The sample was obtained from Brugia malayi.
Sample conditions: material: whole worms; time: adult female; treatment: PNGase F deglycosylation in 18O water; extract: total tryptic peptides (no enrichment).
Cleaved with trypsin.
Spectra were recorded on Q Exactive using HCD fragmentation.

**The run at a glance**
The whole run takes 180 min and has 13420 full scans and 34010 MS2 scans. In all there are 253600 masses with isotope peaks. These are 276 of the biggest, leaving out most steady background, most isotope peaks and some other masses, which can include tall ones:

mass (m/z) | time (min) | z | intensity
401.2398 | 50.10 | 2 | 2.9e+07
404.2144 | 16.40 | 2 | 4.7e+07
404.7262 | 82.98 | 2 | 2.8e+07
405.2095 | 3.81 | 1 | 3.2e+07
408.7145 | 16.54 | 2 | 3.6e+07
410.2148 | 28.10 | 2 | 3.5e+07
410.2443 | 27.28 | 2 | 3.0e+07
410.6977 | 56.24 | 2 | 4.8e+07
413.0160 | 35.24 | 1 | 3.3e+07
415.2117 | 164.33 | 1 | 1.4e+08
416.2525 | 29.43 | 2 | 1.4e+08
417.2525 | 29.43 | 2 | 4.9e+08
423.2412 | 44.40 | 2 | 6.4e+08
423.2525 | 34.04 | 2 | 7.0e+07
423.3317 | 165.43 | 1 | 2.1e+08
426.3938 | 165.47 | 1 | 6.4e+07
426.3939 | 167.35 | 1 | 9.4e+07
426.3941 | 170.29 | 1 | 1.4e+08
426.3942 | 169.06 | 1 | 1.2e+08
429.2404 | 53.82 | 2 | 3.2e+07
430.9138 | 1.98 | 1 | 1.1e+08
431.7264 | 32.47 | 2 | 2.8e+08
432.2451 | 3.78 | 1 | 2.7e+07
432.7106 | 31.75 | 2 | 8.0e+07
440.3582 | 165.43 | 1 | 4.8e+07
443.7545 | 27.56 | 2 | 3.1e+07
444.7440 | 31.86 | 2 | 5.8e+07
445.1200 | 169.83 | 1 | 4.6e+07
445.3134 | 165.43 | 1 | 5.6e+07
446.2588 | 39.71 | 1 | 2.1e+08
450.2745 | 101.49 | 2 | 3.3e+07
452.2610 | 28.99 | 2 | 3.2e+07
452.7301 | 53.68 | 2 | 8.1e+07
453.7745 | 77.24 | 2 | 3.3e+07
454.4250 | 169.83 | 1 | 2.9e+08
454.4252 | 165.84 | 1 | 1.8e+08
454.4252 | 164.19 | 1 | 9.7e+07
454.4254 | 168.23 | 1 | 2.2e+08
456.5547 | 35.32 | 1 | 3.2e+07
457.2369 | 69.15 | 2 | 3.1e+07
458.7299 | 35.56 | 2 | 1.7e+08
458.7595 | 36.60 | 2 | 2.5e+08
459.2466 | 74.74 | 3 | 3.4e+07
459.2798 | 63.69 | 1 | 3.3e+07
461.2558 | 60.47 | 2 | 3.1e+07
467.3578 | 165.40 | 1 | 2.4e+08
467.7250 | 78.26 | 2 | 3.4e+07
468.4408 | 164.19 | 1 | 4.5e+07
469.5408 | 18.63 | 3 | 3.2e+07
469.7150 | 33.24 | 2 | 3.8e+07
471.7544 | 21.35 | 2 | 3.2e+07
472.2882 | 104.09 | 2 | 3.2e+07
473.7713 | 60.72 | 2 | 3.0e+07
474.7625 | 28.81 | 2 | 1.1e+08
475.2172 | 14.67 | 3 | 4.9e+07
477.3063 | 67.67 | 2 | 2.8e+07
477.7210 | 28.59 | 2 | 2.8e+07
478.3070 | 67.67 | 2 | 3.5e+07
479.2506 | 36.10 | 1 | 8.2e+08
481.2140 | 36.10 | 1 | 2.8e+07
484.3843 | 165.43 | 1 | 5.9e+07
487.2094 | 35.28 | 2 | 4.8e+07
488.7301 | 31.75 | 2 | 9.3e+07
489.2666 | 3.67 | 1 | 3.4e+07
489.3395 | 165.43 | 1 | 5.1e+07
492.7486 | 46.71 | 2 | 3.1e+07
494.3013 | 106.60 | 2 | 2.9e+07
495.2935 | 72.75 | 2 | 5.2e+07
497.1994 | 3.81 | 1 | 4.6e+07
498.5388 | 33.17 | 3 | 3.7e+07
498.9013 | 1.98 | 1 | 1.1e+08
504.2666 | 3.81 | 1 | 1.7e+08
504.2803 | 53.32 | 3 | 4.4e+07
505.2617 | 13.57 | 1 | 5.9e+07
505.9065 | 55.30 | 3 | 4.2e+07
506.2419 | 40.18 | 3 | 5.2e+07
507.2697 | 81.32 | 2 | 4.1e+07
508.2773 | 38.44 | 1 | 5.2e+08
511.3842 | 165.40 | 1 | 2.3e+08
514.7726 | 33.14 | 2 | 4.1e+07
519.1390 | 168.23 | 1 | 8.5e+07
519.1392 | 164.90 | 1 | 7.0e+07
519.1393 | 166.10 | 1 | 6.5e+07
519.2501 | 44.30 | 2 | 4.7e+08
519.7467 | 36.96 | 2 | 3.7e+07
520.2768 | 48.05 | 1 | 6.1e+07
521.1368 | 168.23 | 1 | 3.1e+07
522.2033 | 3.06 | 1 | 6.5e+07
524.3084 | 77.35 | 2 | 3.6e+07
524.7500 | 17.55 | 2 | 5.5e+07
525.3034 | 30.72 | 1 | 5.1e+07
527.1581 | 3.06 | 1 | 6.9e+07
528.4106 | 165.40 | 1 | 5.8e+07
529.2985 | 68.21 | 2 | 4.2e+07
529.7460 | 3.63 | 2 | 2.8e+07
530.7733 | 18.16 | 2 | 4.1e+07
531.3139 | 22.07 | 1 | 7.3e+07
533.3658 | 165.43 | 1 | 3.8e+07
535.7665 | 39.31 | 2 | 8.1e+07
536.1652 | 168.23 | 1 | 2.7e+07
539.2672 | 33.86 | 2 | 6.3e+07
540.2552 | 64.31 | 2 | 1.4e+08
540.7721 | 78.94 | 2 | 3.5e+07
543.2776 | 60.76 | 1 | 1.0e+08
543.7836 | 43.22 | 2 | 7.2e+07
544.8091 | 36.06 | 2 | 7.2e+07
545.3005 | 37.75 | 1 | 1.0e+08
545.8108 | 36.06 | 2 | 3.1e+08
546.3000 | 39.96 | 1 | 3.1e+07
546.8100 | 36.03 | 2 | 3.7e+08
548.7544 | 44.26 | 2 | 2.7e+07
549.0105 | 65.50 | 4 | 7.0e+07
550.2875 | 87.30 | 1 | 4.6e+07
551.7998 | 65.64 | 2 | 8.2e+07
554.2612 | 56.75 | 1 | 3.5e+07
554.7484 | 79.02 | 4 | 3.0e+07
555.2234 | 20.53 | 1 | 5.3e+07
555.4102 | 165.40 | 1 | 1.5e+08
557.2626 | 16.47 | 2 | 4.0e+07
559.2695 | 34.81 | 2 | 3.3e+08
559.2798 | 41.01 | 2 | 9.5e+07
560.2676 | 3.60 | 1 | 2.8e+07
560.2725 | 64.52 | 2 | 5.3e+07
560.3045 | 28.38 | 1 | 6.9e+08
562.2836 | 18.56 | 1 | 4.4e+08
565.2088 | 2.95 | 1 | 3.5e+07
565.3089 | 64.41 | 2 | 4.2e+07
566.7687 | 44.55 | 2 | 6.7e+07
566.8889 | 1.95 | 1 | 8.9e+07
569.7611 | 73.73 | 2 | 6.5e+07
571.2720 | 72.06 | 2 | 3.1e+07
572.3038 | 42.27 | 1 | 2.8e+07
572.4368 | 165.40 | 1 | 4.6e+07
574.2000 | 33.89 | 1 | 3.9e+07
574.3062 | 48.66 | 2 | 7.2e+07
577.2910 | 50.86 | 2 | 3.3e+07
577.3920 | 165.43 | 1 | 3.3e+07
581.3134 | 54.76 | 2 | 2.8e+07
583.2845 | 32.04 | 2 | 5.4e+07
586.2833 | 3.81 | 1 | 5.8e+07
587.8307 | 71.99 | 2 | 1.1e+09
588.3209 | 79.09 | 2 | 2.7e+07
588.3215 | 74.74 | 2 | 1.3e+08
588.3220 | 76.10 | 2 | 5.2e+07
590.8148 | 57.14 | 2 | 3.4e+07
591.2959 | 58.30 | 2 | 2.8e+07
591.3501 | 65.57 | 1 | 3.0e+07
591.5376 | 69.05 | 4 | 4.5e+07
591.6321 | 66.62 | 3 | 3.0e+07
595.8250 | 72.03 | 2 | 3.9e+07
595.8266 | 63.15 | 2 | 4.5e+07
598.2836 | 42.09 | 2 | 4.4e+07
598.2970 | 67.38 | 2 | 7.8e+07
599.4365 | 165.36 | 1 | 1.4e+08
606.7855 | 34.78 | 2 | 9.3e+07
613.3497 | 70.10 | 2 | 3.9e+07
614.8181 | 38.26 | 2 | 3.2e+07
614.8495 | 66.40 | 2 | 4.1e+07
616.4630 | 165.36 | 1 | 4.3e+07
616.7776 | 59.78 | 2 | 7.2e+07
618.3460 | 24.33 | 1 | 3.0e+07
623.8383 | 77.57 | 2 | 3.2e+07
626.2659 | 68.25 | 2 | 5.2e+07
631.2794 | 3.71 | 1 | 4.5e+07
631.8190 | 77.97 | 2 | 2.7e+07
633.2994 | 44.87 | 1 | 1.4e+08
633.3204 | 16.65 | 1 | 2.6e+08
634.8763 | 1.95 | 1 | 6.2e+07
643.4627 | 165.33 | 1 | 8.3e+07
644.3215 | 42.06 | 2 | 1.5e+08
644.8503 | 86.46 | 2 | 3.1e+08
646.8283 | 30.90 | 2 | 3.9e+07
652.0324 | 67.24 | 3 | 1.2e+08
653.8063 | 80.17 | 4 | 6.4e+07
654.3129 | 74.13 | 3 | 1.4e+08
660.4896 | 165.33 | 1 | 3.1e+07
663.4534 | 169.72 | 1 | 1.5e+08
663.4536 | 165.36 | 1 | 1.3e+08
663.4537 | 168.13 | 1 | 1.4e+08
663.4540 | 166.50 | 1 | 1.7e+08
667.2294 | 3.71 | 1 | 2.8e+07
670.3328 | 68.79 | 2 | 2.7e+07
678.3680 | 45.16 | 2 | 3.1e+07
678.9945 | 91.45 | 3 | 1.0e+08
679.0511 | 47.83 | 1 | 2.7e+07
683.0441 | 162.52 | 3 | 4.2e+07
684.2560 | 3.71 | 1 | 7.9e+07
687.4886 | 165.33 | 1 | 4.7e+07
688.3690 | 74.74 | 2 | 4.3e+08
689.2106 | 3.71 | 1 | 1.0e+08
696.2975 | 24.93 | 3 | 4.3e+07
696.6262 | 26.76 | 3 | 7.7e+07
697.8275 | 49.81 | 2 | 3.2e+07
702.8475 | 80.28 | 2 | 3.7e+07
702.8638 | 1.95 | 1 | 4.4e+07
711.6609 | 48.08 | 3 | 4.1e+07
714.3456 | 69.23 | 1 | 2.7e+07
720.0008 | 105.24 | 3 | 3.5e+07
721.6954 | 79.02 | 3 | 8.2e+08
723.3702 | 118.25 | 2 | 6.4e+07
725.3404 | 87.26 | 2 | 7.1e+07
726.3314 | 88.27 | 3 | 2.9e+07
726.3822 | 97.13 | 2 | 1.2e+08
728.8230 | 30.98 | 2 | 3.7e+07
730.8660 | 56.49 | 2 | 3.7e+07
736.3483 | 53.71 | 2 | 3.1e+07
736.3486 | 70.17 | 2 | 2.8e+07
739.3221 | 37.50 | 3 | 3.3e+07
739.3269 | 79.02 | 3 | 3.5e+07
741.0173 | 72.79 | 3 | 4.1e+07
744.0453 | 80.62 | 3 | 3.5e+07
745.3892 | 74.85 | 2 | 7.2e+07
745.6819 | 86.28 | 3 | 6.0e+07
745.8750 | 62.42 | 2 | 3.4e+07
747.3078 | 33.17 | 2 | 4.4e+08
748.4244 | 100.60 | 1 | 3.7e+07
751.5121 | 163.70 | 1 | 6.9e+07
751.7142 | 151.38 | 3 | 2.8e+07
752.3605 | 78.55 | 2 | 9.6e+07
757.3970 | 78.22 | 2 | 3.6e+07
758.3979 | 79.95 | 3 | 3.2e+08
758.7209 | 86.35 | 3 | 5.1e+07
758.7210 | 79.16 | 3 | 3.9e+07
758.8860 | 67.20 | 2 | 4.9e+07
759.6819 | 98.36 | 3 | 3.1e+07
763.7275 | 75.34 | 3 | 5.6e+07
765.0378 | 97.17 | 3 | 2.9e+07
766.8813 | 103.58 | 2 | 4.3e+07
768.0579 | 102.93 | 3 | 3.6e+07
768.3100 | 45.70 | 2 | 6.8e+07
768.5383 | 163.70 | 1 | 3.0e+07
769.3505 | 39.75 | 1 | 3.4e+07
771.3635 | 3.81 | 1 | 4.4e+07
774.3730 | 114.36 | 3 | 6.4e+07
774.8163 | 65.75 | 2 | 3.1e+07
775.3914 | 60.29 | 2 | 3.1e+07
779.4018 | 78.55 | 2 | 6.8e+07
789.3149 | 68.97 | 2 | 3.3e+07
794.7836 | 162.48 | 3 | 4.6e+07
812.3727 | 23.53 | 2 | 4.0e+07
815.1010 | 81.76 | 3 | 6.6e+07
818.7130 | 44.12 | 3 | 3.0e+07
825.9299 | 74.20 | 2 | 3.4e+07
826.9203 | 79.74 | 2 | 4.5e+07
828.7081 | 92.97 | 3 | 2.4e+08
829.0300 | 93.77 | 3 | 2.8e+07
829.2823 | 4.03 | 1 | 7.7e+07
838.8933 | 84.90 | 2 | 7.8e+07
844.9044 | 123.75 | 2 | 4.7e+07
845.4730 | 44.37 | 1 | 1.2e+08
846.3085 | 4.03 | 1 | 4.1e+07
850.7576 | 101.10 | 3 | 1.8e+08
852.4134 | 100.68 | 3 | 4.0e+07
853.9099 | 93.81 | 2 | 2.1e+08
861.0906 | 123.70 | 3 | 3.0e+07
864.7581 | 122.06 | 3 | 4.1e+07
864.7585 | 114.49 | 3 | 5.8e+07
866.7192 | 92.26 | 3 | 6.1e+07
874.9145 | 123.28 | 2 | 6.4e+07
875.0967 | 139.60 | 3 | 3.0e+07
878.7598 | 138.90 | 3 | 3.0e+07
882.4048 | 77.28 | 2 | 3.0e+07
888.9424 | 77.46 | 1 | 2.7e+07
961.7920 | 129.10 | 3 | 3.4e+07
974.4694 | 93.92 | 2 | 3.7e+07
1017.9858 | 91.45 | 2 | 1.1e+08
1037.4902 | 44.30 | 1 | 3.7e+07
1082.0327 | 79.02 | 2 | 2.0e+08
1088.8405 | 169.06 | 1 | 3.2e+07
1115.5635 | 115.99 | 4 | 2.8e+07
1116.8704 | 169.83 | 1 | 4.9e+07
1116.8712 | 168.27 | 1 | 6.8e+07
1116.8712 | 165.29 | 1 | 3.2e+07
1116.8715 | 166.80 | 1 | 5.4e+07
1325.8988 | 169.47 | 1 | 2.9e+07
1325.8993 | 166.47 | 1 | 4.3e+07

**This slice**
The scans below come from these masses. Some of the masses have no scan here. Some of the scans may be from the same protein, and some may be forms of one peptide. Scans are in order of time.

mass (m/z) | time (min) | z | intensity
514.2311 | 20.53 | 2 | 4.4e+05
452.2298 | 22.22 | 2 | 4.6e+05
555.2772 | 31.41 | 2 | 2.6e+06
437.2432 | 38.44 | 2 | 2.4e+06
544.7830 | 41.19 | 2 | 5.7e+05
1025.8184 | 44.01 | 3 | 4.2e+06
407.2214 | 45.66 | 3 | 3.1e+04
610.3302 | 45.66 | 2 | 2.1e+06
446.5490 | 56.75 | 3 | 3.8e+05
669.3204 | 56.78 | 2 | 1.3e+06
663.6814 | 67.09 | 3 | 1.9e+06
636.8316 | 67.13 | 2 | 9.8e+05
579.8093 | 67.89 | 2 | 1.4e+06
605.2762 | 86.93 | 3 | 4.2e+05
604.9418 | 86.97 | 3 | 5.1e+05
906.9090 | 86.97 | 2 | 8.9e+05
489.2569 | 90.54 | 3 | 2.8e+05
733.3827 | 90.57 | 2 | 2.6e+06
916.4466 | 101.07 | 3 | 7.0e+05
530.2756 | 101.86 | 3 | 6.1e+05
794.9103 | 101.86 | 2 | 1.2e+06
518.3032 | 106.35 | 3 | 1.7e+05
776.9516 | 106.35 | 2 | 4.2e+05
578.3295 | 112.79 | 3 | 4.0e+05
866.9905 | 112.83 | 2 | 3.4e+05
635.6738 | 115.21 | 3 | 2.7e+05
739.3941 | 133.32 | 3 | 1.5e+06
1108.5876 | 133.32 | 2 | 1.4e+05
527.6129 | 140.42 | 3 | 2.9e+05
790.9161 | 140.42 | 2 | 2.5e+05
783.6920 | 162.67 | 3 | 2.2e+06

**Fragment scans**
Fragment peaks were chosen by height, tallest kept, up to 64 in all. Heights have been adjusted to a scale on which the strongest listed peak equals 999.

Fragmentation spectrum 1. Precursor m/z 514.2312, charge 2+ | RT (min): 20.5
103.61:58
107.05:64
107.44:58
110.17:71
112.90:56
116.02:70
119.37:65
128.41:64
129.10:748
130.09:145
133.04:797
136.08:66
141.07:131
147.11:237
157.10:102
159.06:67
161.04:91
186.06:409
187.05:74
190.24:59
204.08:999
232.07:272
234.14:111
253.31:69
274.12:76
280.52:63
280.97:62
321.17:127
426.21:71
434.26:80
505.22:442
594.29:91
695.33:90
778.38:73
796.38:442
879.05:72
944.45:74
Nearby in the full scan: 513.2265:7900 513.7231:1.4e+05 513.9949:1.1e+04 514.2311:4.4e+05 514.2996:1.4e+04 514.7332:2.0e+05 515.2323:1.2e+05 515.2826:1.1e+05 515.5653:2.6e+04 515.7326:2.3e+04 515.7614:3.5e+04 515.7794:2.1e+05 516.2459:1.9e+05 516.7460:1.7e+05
Top candidate: C(+57.02)ATTC(+57.02)LSSK (high, 99%)
What each peak is:
  129.10 y1-H2O
  130.09 y1-NH3
  133.04 a1
  147.11 y1
  204.08 a2
  232.07 b2
  234.14 y2
  274.12 int C(+57.02)L
  321.17 y3
  434.26 y4
  505.22 precursor-H2O²⁺
  594.29 y5
  695.33 y6
  796.38 y7

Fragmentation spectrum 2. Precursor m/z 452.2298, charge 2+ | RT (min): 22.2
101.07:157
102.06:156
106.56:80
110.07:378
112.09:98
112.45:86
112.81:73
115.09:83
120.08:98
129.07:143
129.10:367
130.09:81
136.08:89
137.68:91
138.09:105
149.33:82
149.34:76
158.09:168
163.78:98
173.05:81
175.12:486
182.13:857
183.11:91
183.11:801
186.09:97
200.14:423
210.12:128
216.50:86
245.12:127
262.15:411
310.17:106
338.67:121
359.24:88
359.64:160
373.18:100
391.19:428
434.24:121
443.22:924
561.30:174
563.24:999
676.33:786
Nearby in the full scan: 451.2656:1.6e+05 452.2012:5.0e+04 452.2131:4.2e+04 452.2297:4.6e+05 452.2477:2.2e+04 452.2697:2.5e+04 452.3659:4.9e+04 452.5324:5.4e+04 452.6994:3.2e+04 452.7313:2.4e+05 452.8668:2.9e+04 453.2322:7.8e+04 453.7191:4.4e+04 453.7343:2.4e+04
Top candidate: QVIGDESR (fairly high, 90%)
What each peak is:
  101.07 a1
  102.06 immonium E
  112.09 immonium R-NH3
  158.09 y1-NH3
  173.05 int GD
  175.12 y1
  200.14 a2
  210.12 b2-H2O
  245.12 y2-NH3
  262.15 y2
  338.67 y6²⁺
  373.18 y3-H2O
  391.19 y3
  443.22 precursor-H2O²⁺
  563.24 y5
  676.33 y6

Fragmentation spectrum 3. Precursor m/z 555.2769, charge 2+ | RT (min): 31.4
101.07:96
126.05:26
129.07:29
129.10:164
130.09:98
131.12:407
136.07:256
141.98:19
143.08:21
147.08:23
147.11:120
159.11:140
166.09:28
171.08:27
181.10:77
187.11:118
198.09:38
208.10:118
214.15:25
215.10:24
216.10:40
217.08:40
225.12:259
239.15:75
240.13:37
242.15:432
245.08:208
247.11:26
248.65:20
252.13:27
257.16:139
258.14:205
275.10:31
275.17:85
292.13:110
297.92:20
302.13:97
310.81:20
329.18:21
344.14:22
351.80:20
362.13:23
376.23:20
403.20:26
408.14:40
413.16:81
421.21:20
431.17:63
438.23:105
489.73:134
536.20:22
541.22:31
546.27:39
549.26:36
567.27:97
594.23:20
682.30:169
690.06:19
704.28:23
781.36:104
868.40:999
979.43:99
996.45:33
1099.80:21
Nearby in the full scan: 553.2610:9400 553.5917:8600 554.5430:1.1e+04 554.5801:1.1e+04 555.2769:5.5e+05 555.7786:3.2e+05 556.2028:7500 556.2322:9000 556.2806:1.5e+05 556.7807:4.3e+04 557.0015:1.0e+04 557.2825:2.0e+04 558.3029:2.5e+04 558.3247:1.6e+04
Top candidate: IQSVDEYQK (high, 99%)
What each peak is:
  101.07 immonium Q
  129.10 y1-H2O
  130.09 y1-NH3
  136.07 immonium Y
  147.11 y1
  159.11 int SV-CO
  187.11 int SV
  198.09 int QS-H2O
  214.15 a2
  215.10 int VD
  216.10 int QS
  217.08 int DE-CO
  225.12 b2-NH3
  242.15 b2
  245.08 int DE
  257.16 y2-H2O
  258.14 y2-NH3
  275.17 y2
  292.13 int YQ
  302.13 int SVD
  329.18 b3
  344.14 int VDE
  408.14 int DEY
  421.21 y3-NH3
  431.17 int SVDE
  438.23 y3
  489.73 y8-H2O²⁺
  536.20 int DEYQ
  546.27 precursor-H2O²⁺
  549.26 y4-H2O
  567.27 y4
  682.30 y5
  781.36 y6
  868.40 y7
  979.43 y8-NH3
  996.45 y8

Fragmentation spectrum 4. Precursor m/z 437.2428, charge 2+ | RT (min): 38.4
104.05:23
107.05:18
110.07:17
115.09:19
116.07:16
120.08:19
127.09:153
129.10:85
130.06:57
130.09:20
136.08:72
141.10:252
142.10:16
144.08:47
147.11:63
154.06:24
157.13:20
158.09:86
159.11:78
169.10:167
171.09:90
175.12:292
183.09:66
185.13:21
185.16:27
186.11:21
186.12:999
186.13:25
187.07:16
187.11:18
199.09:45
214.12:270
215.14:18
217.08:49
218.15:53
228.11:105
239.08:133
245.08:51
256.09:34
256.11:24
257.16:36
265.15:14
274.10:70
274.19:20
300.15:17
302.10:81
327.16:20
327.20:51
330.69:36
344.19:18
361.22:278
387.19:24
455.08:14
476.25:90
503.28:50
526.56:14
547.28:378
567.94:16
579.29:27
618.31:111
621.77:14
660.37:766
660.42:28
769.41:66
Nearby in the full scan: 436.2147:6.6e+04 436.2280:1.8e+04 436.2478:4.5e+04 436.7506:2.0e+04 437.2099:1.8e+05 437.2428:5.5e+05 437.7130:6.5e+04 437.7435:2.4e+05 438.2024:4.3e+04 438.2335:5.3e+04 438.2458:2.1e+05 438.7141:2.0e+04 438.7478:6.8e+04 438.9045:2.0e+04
Top candidate: NVIADSVR (high, 99%)
What each peak is:
  157.13 int IA-CO
  158.09 y1-NH3
  159.11 int SV-CO
  169.10 int SV-H2O
  175.12 y1
  185.13 int IA
  186.12 a2
  187.07 int AD
  187.11 int SV
  214.12 b2
  256.09 int ADS-H2O
  257.16 y2-NH3
  274.10 int ADS
  274.19 y2
  300.15 int IAD
  327.20 b3
  330.69 y6²⁺
  344.19 y3-NH3
  361.22 y3
  387.19 int IADS
  476.25 y4
  547.28 y5
  660.37 y6

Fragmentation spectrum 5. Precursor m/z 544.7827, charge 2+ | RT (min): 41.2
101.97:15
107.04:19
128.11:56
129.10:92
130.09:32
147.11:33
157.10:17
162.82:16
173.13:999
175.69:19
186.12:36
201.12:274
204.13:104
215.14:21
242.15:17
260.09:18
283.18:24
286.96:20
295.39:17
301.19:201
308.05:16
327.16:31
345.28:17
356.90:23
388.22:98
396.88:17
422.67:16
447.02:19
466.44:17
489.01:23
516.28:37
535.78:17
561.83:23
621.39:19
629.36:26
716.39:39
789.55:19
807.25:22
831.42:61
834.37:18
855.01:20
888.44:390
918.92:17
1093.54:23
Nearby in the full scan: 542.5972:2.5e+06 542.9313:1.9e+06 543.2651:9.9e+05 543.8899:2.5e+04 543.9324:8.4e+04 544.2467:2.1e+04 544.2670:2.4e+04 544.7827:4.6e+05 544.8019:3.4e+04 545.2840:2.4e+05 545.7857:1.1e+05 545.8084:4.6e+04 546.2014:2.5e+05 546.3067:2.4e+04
Top candidate: SLGDSLQSPGK (high, 99%)
What each peak is:
  129.10 y1-H2O
  130.09 y1-NH3
  147.11 y1
  173.13 a2
  186.12 y2-H2O
  201.12 b2
  204.13 y2
  242.15 int LQ
  260.09 int GDS
  283.18 y3-H2O
  301.19 y3
  388.22 y4
  516.28 y5
  535.78 precursor-H2O²⁺
  629.36 y6
  716.39 y7
  831.42 y8
  888.44 y9

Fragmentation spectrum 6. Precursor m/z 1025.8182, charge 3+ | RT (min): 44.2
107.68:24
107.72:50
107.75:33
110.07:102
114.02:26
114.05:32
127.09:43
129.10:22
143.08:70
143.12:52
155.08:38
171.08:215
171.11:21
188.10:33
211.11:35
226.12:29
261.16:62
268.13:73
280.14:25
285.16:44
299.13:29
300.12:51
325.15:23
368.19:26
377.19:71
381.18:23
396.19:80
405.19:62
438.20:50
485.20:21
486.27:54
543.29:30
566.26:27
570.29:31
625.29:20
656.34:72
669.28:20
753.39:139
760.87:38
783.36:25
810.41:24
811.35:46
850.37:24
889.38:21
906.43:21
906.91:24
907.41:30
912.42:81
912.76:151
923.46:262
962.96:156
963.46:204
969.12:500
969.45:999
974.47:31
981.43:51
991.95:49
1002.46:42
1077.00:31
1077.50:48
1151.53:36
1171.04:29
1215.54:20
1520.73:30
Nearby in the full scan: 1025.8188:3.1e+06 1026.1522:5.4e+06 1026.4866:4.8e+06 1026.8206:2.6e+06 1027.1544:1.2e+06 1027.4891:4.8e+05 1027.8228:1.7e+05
Top candidate: GLP(+15.99)GPP(+15.99)GQSGEAAPP(+15.99)GHP(+15.99)GEQGIP(+15.99)GPP(+15.99)GPQGGK (very low, 35%)
What each peak is:
  110.07 immonium H
  129.10 y1-H2O
  143.12 a2
  171.11 b2
  261.16 y3
  268.13 int P(+15.99)GP
  299.13 int P(+15.99)GQ
  300.12 int P(+15.99)GE
  325.15 int GPP(+15.99)G
  377.19 y8²⁺
  381.18 int P(+15.99)GPP(+15.99)
  396.19 int PP(+15.99)GQ
  405.19 int PP(+15.99)GH
  438.20 int P(+15.99)GPP(+15.99)G
  485.20 int P(+15.99)GEQG
  486.27 y5
  543.29 y6
  566.26 int P(+15.99)GPP(+15.99)GQ
  656.34 y7
  753.39 y8
  760.87 y16²⁺
  810.41 y9
  906.43 y10-NH3
  923.46 y10
  962.96 y20²⁺
  963.46 y20²⁺ isotope
  969.12 y31³⁺
  969.45 y31³⁺ isotope
  991.95 b21²⁺
  1077.00 b23²⁺
  1077.50 b23²⁺ isotope
  1151.53 b13
  1520.73 y16

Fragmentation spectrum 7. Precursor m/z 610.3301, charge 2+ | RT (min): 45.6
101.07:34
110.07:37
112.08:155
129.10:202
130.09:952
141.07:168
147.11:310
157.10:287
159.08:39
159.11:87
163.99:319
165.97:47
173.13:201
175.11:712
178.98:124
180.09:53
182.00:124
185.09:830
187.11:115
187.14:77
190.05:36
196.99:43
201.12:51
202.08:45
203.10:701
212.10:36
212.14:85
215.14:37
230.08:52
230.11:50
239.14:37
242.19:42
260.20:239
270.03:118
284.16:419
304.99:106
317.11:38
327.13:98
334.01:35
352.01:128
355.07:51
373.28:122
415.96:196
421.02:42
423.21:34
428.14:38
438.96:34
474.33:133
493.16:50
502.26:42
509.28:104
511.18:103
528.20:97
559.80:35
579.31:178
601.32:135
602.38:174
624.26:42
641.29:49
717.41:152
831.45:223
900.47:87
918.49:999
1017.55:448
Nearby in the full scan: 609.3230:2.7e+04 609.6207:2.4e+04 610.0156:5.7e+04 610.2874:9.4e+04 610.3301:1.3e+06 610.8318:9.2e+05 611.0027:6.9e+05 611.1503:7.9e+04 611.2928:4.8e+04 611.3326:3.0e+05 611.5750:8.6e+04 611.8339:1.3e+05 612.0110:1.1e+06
Top candidate: TTVSNDGATILK (high, 99%)
What each peak is:
  129.10 y1-H2O
  130.09 y1-NH3
  147.11 y1
  159.11 int VS-CO
  173.13 int TV-CO
  175.11 a2
  185.09 b2-H2O
  187.11 int VS
  187.14 int TI-CO
  201.12 int TV
  202.08 int SN
  203.10 b2
  212.10 int GAT-H2O
  215.14 int TI
  230.08 int ND
  230.11 int GAT
  242.19 y2-H2O
  260.20 y2
  284.16 b3-H2O
  317.11 int SND
  373.28 y3
  474.33 y4
  509.28 y10²⁺
  559.80 y11²⁺
  601.32 precursor-H2O²⁺
  602.38 y6
  717.41 y7
  831.45 y8
  900.47 y9-H2O
  918.49 y9
  1017.55 y10

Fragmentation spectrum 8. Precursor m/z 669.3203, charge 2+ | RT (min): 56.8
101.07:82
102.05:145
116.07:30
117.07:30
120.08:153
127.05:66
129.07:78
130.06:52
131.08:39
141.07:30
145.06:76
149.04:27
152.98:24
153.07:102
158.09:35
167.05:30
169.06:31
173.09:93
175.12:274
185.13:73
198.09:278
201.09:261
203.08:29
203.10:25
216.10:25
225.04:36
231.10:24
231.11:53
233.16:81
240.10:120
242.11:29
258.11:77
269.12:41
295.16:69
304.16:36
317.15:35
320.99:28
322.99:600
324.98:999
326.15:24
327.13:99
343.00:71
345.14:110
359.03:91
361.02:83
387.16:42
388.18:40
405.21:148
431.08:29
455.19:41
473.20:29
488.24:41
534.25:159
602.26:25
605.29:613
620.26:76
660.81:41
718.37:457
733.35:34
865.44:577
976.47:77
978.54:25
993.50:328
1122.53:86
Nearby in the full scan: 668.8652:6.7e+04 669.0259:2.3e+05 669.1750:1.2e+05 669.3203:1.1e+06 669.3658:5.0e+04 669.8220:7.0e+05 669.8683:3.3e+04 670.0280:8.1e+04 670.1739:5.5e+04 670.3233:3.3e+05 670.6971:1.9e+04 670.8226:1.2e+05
Top candidate: GSAEQFIAETER (high, 99%)
What each peak is:
  101.07 immonium Q
  102.05 immonium E
  117.07 a2
  120.08 immonium F
  127.05 b2-H2O
  145.06 b2
  158.09 y1-NH3
  173.09 int AE-CO
  175.12 y1
  185.13 int IA
  198.09 b3-H2O
  201.09 int AE
  203.10 int ET-CO
  216.10 b3
  231.10 int ET
  240.10 int EQ-H2O
  258.11 int EQ
  304.16 y2
  317.15 a4
  327.13 b4-H2O
  345.14 b4
  388.18 y3-NH3
  405.21 y3
  455.19 b5-H2O
  473.20 b5
  488.24 y8-H2O²⁺
  534.25 y4
  602.26 b6-H2O
  605.29 y5
  620.26 b6
  718.37 y6
  733.35 b7
  865.44 y7
  976.47 y8-NH3
  993.50 y8
  1122.53 y9

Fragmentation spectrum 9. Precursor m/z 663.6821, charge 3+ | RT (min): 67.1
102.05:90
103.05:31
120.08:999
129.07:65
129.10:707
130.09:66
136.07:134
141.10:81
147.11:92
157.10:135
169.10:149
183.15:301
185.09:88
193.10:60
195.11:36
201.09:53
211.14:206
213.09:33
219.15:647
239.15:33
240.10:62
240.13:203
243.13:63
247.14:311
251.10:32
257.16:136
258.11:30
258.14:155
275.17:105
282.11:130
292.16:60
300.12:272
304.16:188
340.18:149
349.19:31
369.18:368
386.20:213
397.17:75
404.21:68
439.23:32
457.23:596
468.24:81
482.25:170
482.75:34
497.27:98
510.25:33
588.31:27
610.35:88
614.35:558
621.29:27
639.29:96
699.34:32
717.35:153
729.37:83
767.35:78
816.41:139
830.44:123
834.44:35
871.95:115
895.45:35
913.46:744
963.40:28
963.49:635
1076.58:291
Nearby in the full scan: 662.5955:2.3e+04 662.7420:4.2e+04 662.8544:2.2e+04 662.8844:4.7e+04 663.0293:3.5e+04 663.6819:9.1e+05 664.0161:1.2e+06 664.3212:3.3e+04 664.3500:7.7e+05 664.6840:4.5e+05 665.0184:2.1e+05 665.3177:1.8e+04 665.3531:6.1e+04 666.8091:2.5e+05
Top candidate: none found

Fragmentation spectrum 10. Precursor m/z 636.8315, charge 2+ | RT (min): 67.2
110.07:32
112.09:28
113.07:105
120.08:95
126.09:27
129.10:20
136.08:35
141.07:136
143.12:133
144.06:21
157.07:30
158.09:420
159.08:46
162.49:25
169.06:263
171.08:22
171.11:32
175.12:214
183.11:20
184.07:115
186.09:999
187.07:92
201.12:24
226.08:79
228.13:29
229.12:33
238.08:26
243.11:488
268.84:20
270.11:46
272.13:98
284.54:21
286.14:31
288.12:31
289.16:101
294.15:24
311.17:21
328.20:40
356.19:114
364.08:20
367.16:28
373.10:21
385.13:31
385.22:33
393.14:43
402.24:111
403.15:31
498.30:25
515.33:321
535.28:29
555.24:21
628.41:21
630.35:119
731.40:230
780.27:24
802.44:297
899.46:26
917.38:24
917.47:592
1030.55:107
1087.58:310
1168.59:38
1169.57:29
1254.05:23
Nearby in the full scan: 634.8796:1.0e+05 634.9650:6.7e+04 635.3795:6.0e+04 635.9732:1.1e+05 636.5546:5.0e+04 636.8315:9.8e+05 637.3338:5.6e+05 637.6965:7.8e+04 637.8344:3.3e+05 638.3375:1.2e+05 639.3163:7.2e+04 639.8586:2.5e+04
Top candidate: NAGIDATDILNR (high, 99%)
What each peak is:
  112.09 immonium R-NH3
  143.12 int GI-CO
  158.09 a2
  159.08 int DA-CO
  169.06 b2-NH3
  171.11 int GI
  175.12 y1
  186.09 b2
  187.07 int DA
  201.12 int ID-CO
  226.08 b3-NH3
  228.13 int LN
  229.12 int ID
  243.11 b3
  270.11 int DAT-H2O
  272.13 y2-NH3
  286.14 int GID
  288.12 int DAT
  289.16 y2
  328.20 a4
  356.19 b4
  385.22 y3-NH3
  402.24 y3
  403.15 int DATD
  498.30 y4-NH3
  515.33 y4
  535.28 y10-H2O²⁺
  630.35 y5
  731.40 y6
  802.44 y7
  899.46 y8-H2O
  917.47 y8
  1030.55 y9
  1087.58 y10

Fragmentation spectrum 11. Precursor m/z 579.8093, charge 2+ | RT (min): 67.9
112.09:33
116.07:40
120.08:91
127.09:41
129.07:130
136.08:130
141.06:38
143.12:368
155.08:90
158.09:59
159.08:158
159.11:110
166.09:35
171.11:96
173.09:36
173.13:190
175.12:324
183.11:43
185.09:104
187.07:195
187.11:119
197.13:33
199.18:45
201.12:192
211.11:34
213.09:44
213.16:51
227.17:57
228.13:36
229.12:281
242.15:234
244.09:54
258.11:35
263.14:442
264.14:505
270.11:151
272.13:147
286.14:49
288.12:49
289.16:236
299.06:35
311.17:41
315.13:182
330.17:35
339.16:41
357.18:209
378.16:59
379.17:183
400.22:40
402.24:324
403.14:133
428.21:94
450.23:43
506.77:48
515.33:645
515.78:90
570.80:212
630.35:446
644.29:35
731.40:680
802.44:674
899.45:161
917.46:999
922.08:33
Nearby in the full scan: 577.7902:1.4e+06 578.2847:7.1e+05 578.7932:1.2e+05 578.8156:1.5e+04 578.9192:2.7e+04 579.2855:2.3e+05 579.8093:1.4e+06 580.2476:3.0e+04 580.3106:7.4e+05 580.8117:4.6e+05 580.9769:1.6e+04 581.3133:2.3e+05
Against scan 10, the neutral mass is about 114.04 Da lighter. Recurring here: that scan's y1, y2, y3, y4, y5, y6, y7 and y8. Moved by the same mass: scan 10's b3 to 129.07 (b2 here), b4 to 242.15 (b3 here).
Top candidate: AGIDATDILNR (high, 99%)
What each peak is:
  112.09 immonium R-NH3
  129.07 b2
  143.12 int GI-CO
  155.08 int AT-H2O
  158.09 y1-NH3
  159.08 int DA-CO
  171.11 int GI
  173.09 int AT
  175.12 y1
  187.07 int DA
  199.18 int IL-CO
  201.12 int ID-CO
  227.17 int IL
  228.13 int LN
  229.12 int ID
  242.15 b3
  270.11 int DAT-H2O
  272.13 y2-NH3
  286.14 int GID
  288.12 int DAT
  289.16 y2
  330.17 int TDI
  339.16 b4-H2O
  357.18 b4
  400.22 a5
  402.24 y3
  403.14 int DATD
  428.21 b5
  450.23 y8-H2O²⁺
  506.77 y9-H2O²⁺
  515.33 y4
  515.78 y9²⁺
  570.80 precursor-H2O²⁺
  630.35 y5
  644.29 b7
  731.40 y6
  802.44 y7
  899.45 y8-H2O
  917.46 y8

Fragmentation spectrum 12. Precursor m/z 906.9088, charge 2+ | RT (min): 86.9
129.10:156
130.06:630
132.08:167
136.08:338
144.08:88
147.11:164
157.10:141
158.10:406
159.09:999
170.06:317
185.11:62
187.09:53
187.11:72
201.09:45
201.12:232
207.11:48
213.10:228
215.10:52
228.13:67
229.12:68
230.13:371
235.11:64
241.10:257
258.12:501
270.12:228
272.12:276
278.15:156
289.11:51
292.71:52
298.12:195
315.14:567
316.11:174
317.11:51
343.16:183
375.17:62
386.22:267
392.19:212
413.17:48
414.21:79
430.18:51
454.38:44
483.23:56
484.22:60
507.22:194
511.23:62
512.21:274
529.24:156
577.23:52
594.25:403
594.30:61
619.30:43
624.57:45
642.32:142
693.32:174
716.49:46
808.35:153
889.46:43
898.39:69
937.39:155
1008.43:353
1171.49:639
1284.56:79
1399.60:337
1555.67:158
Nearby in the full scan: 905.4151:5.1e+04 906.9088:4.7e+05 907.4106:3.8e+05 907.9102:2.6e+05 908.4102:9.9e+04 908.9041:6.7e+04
Top candidate: WAGVDIYAEDVSDNMK (high, 99%)
What each peak is:
  129.10 y1-H2O
  136.08 immonium Y
  147.11 y1
  157.10 int GV
  159.09 immonium W
  187.11 int VS
  201.09 int AE
  201.12 int DI-CO
  207.11 int YA-CO
  215.10 int VD
  228.13 int AGV
  229.12 int DI
  230.13 a2
  235.11 int YA
  258.12 b2
  272.12 int GVD
  278.15 y2
  315.14 b3
  316.11 int AED
  317.11 int SDN
  343.16 int AGVD
  375.17 y3-NH3
  386.22 a4
  392.19 y3
  414.21 b4
  507.22 y4
  511.23 b5-H2O
  529.24 b5
  577.23 y5-NH3
  594.25 y5
  642.32 b6
  693.32 y6
  808.35 y7
  898.39 precursor-NH3²⁺
  937.39 y8
  1008.43 y9
  1171.49 y10
  1284.56 y11
  1399.60 y12

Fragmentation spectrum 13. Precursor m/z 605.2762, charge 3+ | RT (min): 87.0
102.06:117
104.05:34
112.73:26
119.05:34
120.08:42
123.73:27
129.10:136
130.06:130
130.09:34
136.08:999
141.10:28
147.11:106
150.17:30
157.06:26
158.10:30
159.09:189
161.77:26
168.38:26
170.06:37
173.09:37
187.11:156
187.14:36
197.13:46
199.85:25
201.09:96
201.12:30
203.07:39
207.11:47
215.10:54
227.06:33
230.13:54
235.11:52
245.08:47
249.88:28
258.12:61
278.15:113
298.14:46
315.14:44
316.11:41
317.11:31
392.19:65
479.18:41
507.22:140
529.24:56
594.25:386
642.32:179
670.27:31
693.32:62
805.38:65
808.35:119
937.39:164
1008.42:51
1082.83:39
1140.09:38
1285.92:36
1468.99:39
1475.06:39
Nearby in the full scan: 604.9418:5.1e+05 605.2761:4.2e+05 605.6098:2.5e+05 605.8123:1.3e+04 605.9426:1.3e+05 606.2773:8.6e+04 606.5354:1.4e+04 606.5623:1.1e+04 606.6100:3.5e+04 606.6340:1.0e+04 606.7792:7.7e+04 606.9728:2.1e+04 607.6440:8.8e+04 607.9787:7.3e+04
Top candidate: WAGVDIYAEDVSDNMK selected as M+1 (high, 99%)
What each peak is:
  102.06 immonium E
  104.05 immonium M
  129.10 y1-H2O
  130.09 y1-NH3
  136.08 immonium Y
  147.11 y1
  159.09 immonium W
  173.09 int AE-CO
  187.11 int VS
  201.09 int AE
  203.07 int SD
  207.11 int YA-CO
  215.10 int VD
  227.06 int ED-H2O
  230.13 a2
  235.11 int YA
  245.08 int ED
  258.12 b2
  278.15 y2
  315.14 b3
  316.11 int AED
  317.11 int SDN
  392.19 y3
  479.18 int YAED
  507.22 y4
  529.24 b5
  594.25 y5
  642.32 b6
  693.32 y6
  805.38 b7
  808.35 y7
  937.39 y8
  1008.42 y9

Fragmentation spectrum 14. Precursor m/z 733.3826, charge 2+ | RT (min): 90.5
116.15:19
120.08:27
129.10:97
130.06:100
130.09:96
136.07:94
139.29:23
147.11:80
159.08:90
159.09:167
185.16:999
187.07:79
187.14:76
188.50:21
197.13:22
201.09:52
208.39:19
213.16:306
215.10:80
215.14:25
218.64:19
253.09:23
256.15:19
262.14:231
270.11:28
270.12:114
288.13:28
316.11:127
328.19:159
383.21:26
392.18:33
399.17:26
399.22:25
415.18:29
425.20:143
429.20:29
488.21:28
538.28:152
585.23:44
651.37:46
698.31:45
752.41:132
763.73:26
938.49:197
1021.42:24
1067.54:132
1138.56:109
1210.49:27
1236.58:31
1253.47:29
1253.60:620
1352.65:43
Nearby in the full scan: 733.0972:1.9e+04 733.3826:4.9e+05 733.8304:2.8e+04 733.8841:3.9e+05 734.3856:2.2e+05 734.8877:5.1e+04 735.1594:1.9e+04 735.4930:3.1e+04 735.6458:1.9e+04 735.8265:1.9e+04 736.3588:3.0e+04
Top candidate: IVDAEWTILYDK (high, 99%)
What each peak is:
  129.10 y1-H2O
  130.09 y1-NH3
  136.07 immonium Y
  147.11 y1
  159.08 int DA-CO
  159.09 immonium W
  185.16 a2
  187.07 int DA
  187.14 int TI-CO
  197.13 int TI-H2O
  201.09 int AE
  213.16 b2
  215.10 int VD
  215.14 int TI
  262.14 y2
  270.12 int WT-H2O
  288.13 int WT
  316.11 int DAE
  328.19 b3
  392.18 int LYD
  399.22 b4
  415.18 int VDAE
  425.20 y3
  488.21 int AEWT
  538.28 y4
  651.37 y5
  752.41 y6
  938.49 y7
  1067.54 y8
  1138.56 y9
  1236.58 y10-NH3
  1253.60 y10

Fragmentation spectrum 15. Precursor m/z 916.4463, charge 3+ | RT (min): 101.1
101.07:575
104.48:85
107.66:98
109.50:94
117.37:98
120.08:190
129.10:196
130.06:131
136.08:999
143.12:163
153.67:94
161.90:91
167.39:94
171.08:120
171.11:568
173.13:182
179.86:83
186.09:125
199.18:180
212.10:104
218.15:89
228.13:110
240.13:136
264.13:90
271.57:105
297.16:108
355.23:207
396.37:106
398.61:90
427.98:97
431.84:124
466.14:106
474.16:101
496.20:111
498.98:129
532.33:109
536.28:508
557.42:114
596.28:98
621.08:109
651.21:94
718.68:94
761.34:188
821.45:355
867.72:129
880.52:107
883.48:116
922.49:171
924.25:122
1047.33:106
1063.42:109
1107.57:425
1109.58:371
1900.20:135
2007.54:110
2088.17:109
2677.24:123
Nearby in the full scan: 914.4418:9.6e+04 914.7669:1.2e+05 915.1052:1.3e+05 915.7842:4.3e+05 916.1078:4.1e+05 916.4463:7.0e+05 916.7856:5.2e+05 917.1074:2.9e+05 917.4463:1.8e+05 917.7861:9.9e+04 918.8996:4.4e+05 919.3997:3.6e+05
Top candidate: LLQMAGVEDC(+57.02)YTSAVGQTATLGNFAK selected as M+2 (fairly high, 90%)
What each peak is:
  101.07 immonium Q
  120.08 immonium F
  129.10 y1-H2O
  136.08 immonium Y
  199.18 a2
  218.15 y2
  228.13 int AGV
  240.13 y4²⁺
  355.23 b3
  536.28 y5
  821.45 y8
  922.49 y9
  1107.57 y11

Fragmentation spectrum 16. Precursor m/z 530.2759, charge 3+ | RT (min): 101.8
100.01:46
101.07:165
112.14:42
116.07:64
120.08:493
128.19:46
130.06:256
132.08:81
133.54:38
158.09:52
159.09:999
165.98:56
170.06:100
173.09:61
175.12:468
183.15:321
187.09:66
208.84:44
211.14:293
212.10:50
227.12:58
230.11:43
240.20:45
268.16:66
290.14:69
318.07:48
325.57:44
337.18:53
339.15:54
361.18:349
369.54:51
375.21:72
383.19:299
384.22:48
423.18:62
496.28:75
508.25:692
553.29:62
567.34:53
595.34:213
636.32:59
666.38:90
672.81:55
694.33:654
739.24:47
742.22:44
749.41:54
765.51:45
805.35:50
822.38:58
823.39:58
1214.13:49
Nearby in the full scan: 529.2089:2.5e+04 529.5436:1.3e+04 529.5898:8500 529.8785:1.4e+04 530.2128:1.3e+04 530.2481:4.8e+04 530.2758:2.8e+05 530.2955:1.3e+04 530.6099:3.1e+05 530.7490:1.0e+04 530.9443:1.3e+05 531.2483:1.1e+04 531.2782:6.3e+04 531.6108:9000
Top candidate: LPIGDVATQWFADR (high, 99%)
What each peak is:
  101.07 immonium Q
  120.08 immonium F
  158.09 y1-NH3
  159.09 immonium W
  173.09 int AT
  175.12 y1
  183.15 a2
  211.14 b2
  212.10 int TQ-H2O
  230.11 int TQ
  268.16 int PIG
  290.14 y2
  339.15 y5-NH3²⁺
  361.18 y3
  383.19 int PIGD
  496.28 b5
  508.25 y4
  553.29 int PIGDVA
  567.34 a6
  595.34 b6
  666.38 b7
  694.33 y5
  749.41 b8-H2O
  822.38 y6
  823.39 y6 isotope

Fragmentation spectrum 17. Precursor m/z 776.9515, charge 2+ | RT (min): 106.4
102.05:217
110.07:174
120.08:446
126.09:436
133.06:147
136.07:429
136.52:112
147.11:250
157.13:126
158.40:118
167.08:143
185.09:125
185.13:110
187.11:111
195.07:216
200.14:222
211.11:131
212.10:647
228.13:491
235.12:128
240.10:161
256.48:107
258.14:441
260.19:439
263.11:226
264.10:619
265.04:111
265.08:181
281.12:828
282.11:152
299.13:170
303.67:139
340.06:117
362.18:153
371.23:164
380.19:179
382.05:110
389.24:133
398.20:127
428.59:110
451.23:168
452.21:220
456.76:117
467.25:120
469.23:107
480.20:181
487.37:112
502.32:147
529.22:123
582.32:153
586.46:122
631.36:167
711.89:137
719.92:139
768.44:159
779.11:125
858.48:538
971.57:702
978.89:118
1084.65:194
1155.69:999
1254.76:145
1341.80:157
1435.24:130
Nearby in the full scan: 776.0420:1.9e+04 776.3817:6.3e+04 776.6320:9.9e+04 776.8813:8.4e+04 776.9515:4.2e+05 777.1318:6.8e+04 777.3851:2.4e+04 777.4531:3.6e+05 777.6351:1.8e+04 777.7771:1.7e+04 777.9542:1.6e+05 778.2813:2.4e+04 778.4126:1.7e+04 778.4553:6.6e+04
Top candidate: NPSVALLNIELELK (high, 99%)
What each peak is:
  102.05 immonium E
  147.11 y1
  157.13 int AL-CO
  167.08 int PS-H2O
  185.09 int PS
  185.13 int AL
  187.11 int SV
  195.07 b2-NH3
  200.14 int LN-CO
  212.10 b2
  228.13 int LN
  258.14 int SVA
  260.19 y2
  281.12 b3-H2O
  282.11 b3-NH3
  299.13 b3
  371.23 y3-H2O
  380.19 b4-H2O
  389.24 y3
  398.20 b4
  451.23 b5-H2O
  452.21 b5-NH3
  469.23 b5
  502.32 y4
  582.32 b6
  631.36 y5
  719.92 y13²⁺
  768.44 precursor-NH3²⁺
  858.48 y7
  971.57 y8
  1084.65 y9
  1155.69 y10
  1254.76 y11
  1341.80 y12

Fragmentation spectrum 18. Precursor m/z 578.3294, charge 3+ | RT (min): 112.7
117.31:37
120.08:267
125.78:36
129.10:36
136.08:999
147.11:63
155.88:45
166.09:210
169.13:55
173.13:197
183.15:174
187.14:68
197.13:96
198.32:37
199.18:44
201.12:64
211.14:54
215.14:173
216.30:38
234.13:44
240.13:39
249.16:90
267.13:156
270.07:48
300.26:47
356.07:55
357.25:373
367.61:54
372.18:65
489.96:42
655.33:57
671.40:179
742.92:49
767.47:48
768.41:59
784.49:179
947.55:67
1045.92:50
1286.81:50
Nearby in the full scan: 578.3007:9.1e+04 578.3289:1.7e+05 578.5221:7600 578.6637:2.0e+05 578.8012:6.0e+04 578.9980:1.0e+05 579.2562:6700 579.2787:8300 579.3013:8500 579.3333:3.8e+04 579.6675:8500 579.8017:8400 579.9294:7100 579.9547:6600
Top candidate: ITSLEEIYLNSLPIK (fairly high, 90%)
What each peak is:
  129.10 y1-H2O
  136.08 immonium Y
  147.11 y1
  173.13 int SL-CO
  183.15 int LP-CO
  187.14 a2
  197.13 b2-H2O
  201.12 int SL
  211.14 int LP
  215.14 b2
  357.25 y3
  372.18 int LEE
  655.33 b6-H2O
  671.40 y6
  767.47 y7-NH3
  768.41 b7-H2O
  784.49 y7
  947.55 y8

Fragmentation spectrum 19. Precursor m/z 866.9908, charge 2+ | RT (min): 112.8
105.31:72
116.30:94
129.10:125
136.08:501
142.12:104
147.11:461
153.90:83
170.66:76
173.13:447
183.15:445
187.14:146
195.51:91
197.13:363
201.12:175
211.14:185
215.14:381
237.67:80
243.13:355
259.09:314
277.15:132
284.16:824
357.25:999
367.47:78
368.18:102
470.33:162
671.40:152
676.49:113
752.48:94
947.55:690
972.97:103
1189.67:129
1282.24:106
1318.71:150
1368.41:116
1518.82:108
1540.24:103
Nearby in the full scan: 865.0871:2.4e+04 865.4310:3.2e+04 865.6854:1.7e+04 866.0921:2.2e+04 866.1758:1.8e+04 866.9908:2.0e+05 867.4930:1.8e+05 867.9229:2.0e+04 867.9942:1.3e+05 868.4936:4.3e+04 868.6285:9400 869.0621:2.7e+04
Same neutral mass as scan 18, at another charge and at about the same time. Shared peaks include scan 18's b2, y1, y3, y6 and y8.
Top candidate: ITSLEEIYLNSLPIK (high, 99%)
What each peak is:
  129.10 y1-H2O
  136.08 immonium Y
  147.11 y1
  173.13 int SL-CO
  183.15 int LP-CO
  187.14 a2
  197.13 b2-H2O
  201.12 int SL
  211.14 int LP
  215.14 b2
  243.13 int LE
  259.09 int EE
  277.15 int IY
  284.16 b3-H2O
  357.25 y3
  470.33 y4
  671.40 y6
  947.55 y8
  1189.67 y10
  1318.71 y11
  1518.82 y13

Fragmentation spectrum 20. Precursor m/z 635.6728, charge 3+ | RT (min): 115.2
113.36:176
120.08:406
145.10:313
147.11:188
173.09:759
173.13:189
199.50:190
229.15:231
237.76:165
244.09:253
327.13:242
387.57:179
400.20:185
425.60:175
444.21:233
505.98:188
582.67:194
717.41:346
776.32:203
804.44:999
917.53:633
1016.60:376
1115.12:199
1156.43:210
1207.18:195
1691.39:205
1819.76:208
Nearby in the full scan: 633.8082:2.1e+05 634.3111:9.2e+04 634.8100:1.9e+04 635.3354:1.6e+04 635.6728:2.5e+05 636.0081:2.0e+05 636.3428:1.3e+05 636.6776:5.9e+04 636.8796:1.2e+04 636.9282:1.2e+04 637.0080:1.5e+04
Top candidate: TAATEAAC(+57.02)LVLSIDQTIK (fairly high, 90%)
What each peak is:
  145.10 a2
  147.11 y1
  173.09 b2
  244.09 int DQ
  444.21 int SIDQ
  717.41 y6
  776.32 b8
  804.44 y7
  917.53 y8
  1016.60 y9

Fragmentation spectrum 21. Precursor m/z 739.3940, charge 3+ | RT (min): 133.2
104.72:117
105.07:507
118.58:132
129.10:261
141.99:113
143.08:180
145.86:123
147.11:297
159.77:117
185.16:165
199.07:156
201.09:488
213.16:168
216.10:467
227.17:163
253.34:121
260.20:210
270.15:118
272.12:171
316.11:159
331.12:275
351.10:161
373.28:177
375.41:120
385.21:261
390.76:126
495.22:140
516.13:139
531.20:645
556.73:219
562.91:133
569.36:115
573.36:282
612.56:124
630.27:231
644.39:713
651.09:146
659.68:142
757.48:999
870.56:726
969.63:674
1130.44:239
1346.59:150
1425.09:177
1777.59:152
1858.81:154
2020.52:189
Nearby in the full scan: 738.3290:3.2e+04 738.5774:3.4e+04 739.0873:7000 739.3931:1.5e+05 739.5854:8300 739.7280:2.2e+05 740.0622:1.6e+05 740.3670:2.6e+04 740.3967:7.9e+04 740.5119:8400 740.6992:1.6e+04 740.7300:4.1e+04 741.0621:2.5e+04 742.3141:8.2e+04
Top candidate: SQDAEVGDGTTSVVILAAELLK (high, 99%)
What each peak is:
  129.10 y1-H2O
  143.08 int AA
  147.11 y1
  185.16 int VI-CO
  199.07 b2-NH3
  201.09 int AE
  213.16 int VI
  216.10 b2
  227.17 int IL
  260.20 y2
  272.12 int VGD
  316.11 int DAE
  331.12 b3
  373.28 y3
  385.21 int LAAE
  531.20 b5
  569.36 y11-H2O²⁺
  573.36 y5
  630.27 b6
  644.39 y6
  757.48 y7
  870.56 y8
  969.63 y9
  1130.44 b12-H2O
  1346.59 b14

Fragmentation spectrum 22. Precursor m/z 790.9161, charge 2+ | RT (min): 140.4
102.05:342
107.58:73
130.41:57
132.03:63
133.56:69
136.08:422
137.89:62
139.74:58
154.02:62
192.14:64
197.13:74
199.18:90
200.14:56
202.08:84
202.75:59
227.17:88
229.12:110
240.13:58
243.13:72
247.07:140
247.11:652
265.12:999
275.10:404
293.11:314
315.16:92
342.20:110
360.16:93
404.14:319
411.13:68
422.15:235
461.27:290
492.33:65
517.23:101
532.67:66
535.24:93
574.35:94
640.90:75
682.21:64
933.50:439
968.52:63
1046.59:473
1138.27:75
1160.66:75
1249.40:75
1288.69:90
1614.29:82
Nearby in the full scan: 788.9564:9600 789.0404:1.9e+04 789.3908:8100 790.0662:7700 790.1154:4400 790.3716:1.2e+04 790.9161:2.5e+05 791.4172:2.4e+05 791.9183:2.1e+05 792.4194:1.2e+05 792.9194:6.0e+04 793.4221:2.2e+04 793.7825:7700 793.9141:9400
Top candidate: EYEIIDMLLSNLK (high, 99%)
What each peak is:
  102.05 a1
  136.08 immonium Y
  199.18 int II-CO
  202.08 int SN
  227.17 int II
  229.12 int ID
  243.13 int EI
  247.07 int DM
  265.12 a2
  275.10 b2-H2O
  293.11 b2
  315.16 int LSN
  342.20 int IID
  360.16 int IDM
  404.14 b3-H2O
  422.15 b3
  461.27 y4
  517.23 b4-H2O
  535.24 b4
  574.35 y5
  933.50 y8
  1046.59 y9

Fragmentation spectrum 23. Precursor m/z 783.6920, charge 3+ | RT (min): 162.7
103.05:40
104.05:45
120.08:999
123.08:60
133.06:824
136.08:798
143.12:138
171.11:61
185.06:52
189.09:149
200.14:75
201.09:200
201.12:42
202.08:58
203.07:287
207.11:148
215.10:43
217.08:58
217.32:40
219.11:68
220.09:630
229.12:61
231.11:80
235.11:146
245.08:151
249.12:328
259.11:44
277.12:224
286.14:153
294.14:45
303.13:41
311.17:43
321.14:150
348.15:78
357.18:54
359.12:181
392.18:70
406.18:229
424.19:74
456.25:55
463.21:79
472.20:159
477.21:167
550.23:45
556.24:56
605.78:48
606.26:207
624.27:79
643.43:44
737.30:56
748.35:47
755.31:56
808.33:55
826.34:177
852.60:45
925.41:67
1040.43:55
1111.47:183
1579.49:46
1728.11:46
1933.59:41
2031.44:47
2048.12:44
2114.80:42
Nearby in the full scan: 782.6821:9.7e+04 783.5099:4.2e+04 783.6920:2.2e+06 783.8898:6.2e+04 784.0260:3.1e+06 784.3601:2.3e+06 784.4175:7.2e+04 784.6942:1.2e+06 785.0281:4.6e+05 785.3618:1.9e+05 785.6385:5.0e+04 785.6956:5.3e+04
Top candidate: EFFAEMAVDAVAYLDENLTSN (high, 99%)
What each peak is:
  104.05 immonium M
  120.08 immonium F
  133.06 y1
  136.08 immonium Y
  143.12 int AV-CO
  171.11 int AV
  189.09 int TS
  201.09 int AE
  201.12 int LD-CO
  202.08 y2-H2O
  203.07 y2-NH3
  207.11 int AY-CO
  215.10 int VD
  217.08 int DE-CO
  219.11 int FA
  220.09 y2
  229.12 int LD
  235.11 int AY
  245.08 int DE
  249.12 a2
  259.11 b2-H2O
  277.12 b2
  286.14 int AVD
  303.13 y3-H2O
  321.14 y3
  348.15 int FAE
  357.18 int ENL
  359.12 int DEN
  392.18 int YLD
  406.18 b3-H2O
  424.19 b3
  472.20 int LDEN
  477.21 b4-H2O
  606.26 b5-H2O
  624.27 b5
  737.30 b6-H2O
  755.31 b6
  808.33 b7-H2O
  826.34 b7
  925.41 b8
  1040.43 b9
  1111.47 b10

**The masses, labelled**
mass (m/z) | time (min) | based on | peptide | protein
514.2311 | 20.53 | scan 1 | C(+57.02)ATTC(+57.02)LSSK | T-complex protein 1 subunit eta (A0A8L7SQF4)
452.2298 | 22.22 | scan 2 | QVIGDESR | Bm1_08695
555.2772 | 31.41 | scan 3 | IQSVDEYQK | T-complex protein 1 subunit eta (A0A8L7SQF4)
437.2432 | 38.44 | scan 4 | NVIADSVR | T-complex protein 1 subunit eta (A0A8L7SQF4)
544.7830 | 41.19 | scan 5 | SLGDSLQSPGK | Bm1_08695
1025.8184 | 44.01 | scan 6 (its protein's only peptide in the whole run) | GLP(+15.99)GPP(+15.99)GQSGEAAPP(+15.99)GHP(+15.99)GEQGIP(+15.99)GPP(+15.99)GPQGGK (only a guess) | Bm8043 (A0A0K0JUL3), if the peptide is right (rests on one peptide)
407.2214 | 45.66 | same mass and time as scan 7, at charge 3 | TTVSNDGATILK | T-complex protein 1 subunit eta (A0A8L7SQF4)
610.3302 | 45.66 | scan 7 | TTVSNDGATILK | T-complex protein 1 subunit eta (A0A8L7SQF4)
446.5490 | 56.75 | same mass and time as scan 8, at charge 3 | GSAEQFIAETER | T-complex protein 1 subunit eta (A0A8L7SQF4)
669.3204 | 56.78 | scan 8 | GSAEQFIAETER | T-complex protein 1 subunit eta (A0A8L7SQF4)
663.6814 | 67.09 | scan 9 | no label | -
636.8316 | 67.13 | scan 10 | NAGIDATDILNR | T-complex protein 1 subunit eta (A0A8L7SQF4)
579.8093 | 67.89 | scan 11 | AGIDATDILNR | T-complex protein 1 subunit eta (A0A8L7SQF4)
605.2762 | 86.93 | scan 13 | WAGVDIYAEDVSDNMK selected as M+1 | T-complex protein 1 subunit eta (A0A8L7SQF4)
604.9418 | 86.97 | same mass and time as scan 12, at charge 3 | WAGVDIYAEDVSDNMK | T-complex protein 1 subunit eta (A0A8L7SQF4)
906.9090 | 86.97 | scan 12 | WAGVDIYAEDVSDNMK | T-complex protein 1 subunit eta (A0A8L7SQF4)
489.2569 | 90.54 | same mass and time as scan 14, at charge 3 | IVDAEWTILYDK | T-complex protein 1 subunit eta (A0A8L7SQF4)
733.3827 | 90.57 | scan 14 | IVDAEWTILYDK | T-complex protein 1 subunit eta (A0A8L7SQF4)
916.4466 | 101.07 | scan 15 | LLQMAGVEDC(+57.02)YTSAVGQTATLGNFAK selected as M+2 | bma-rps-2
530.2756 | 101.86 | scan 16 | LPIGDVATQWFADR | T-complex protein 1 subunit eta (A0A8L7SQF4)
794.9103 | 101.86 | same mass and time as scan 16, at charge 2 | LPIGDVATQWFADR | T-complex protein 1 subunit eta (A0A8L7SQF4)
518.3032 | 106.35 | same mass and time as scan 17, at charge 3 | NPSVALLNIELELK | T-complex protein 1 subunit eta (A0A8L7SQF4)
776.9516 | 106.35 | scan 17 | NPSVALLNIELELK | T-complex protein 1 subunit eta (A0A8L7SQF4)
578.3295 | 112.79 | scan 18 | ITSLEEIYLNSLPIK | bma-rps-2
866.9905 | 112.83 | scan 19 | ITSLEEIYLNSLPIK | bma-rps-2
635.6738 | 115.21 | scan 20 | TAATEAAC(+57.02)LVLSIDQTIK | T-complex protein 1 subunit eta (A0A8L7SQF4)
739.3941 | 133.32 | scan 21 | SQDAEVGDGTTSVVILAAELLK | T-complex protein 1 subunit eta (A0A8L7SQF4)
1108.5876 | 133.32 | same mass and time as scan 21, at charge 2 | SQDAEVGDGTTSVVILAAELLK | T-complex protein 1 subunit eta (A0A8L7SQF4)
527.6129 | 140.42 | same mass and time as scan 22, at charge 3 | EYEIIDMLLSNLK | bma-rps-2
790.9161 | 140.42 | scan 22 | EYEIIDMLLSNLK | bma-rps-2
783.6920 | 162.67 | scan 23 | EFFAEMAVDAVAYLDENLTSN | T-complex protein 1 subunit eta (A0A8L7SQF4)

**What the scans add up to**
- Scans 1, 3, 4, 7, 8, 10, 11, 12, 13, 14, 16, 17, 20, 21 and 23: 14 peptides of T-complex protein 1 subunit eta (Bm1_22985, A0A8L7SQF4). These scans cover residues 30-37, 56-67, 85-106, 156-164, 171-191, 232-245, 255-275, 291-304, 374-385, 450-461, 472-487 and 502-519 of its 532 residues.
- Scans 2 and 5: 2 peptides of Trehalose-phosphatase (Bm1_08695, A8NS89). These scans cover residues 408-418 and 460-467 of its 492 residues.
- Scans 15, 18, 19 and 22: 3 peptides of Small ribosomal subunit protein uS5 (bma-rps-2, A0A0J9Y3C2). These scans cover residues 65-92 and 202-227 of its 270 residues.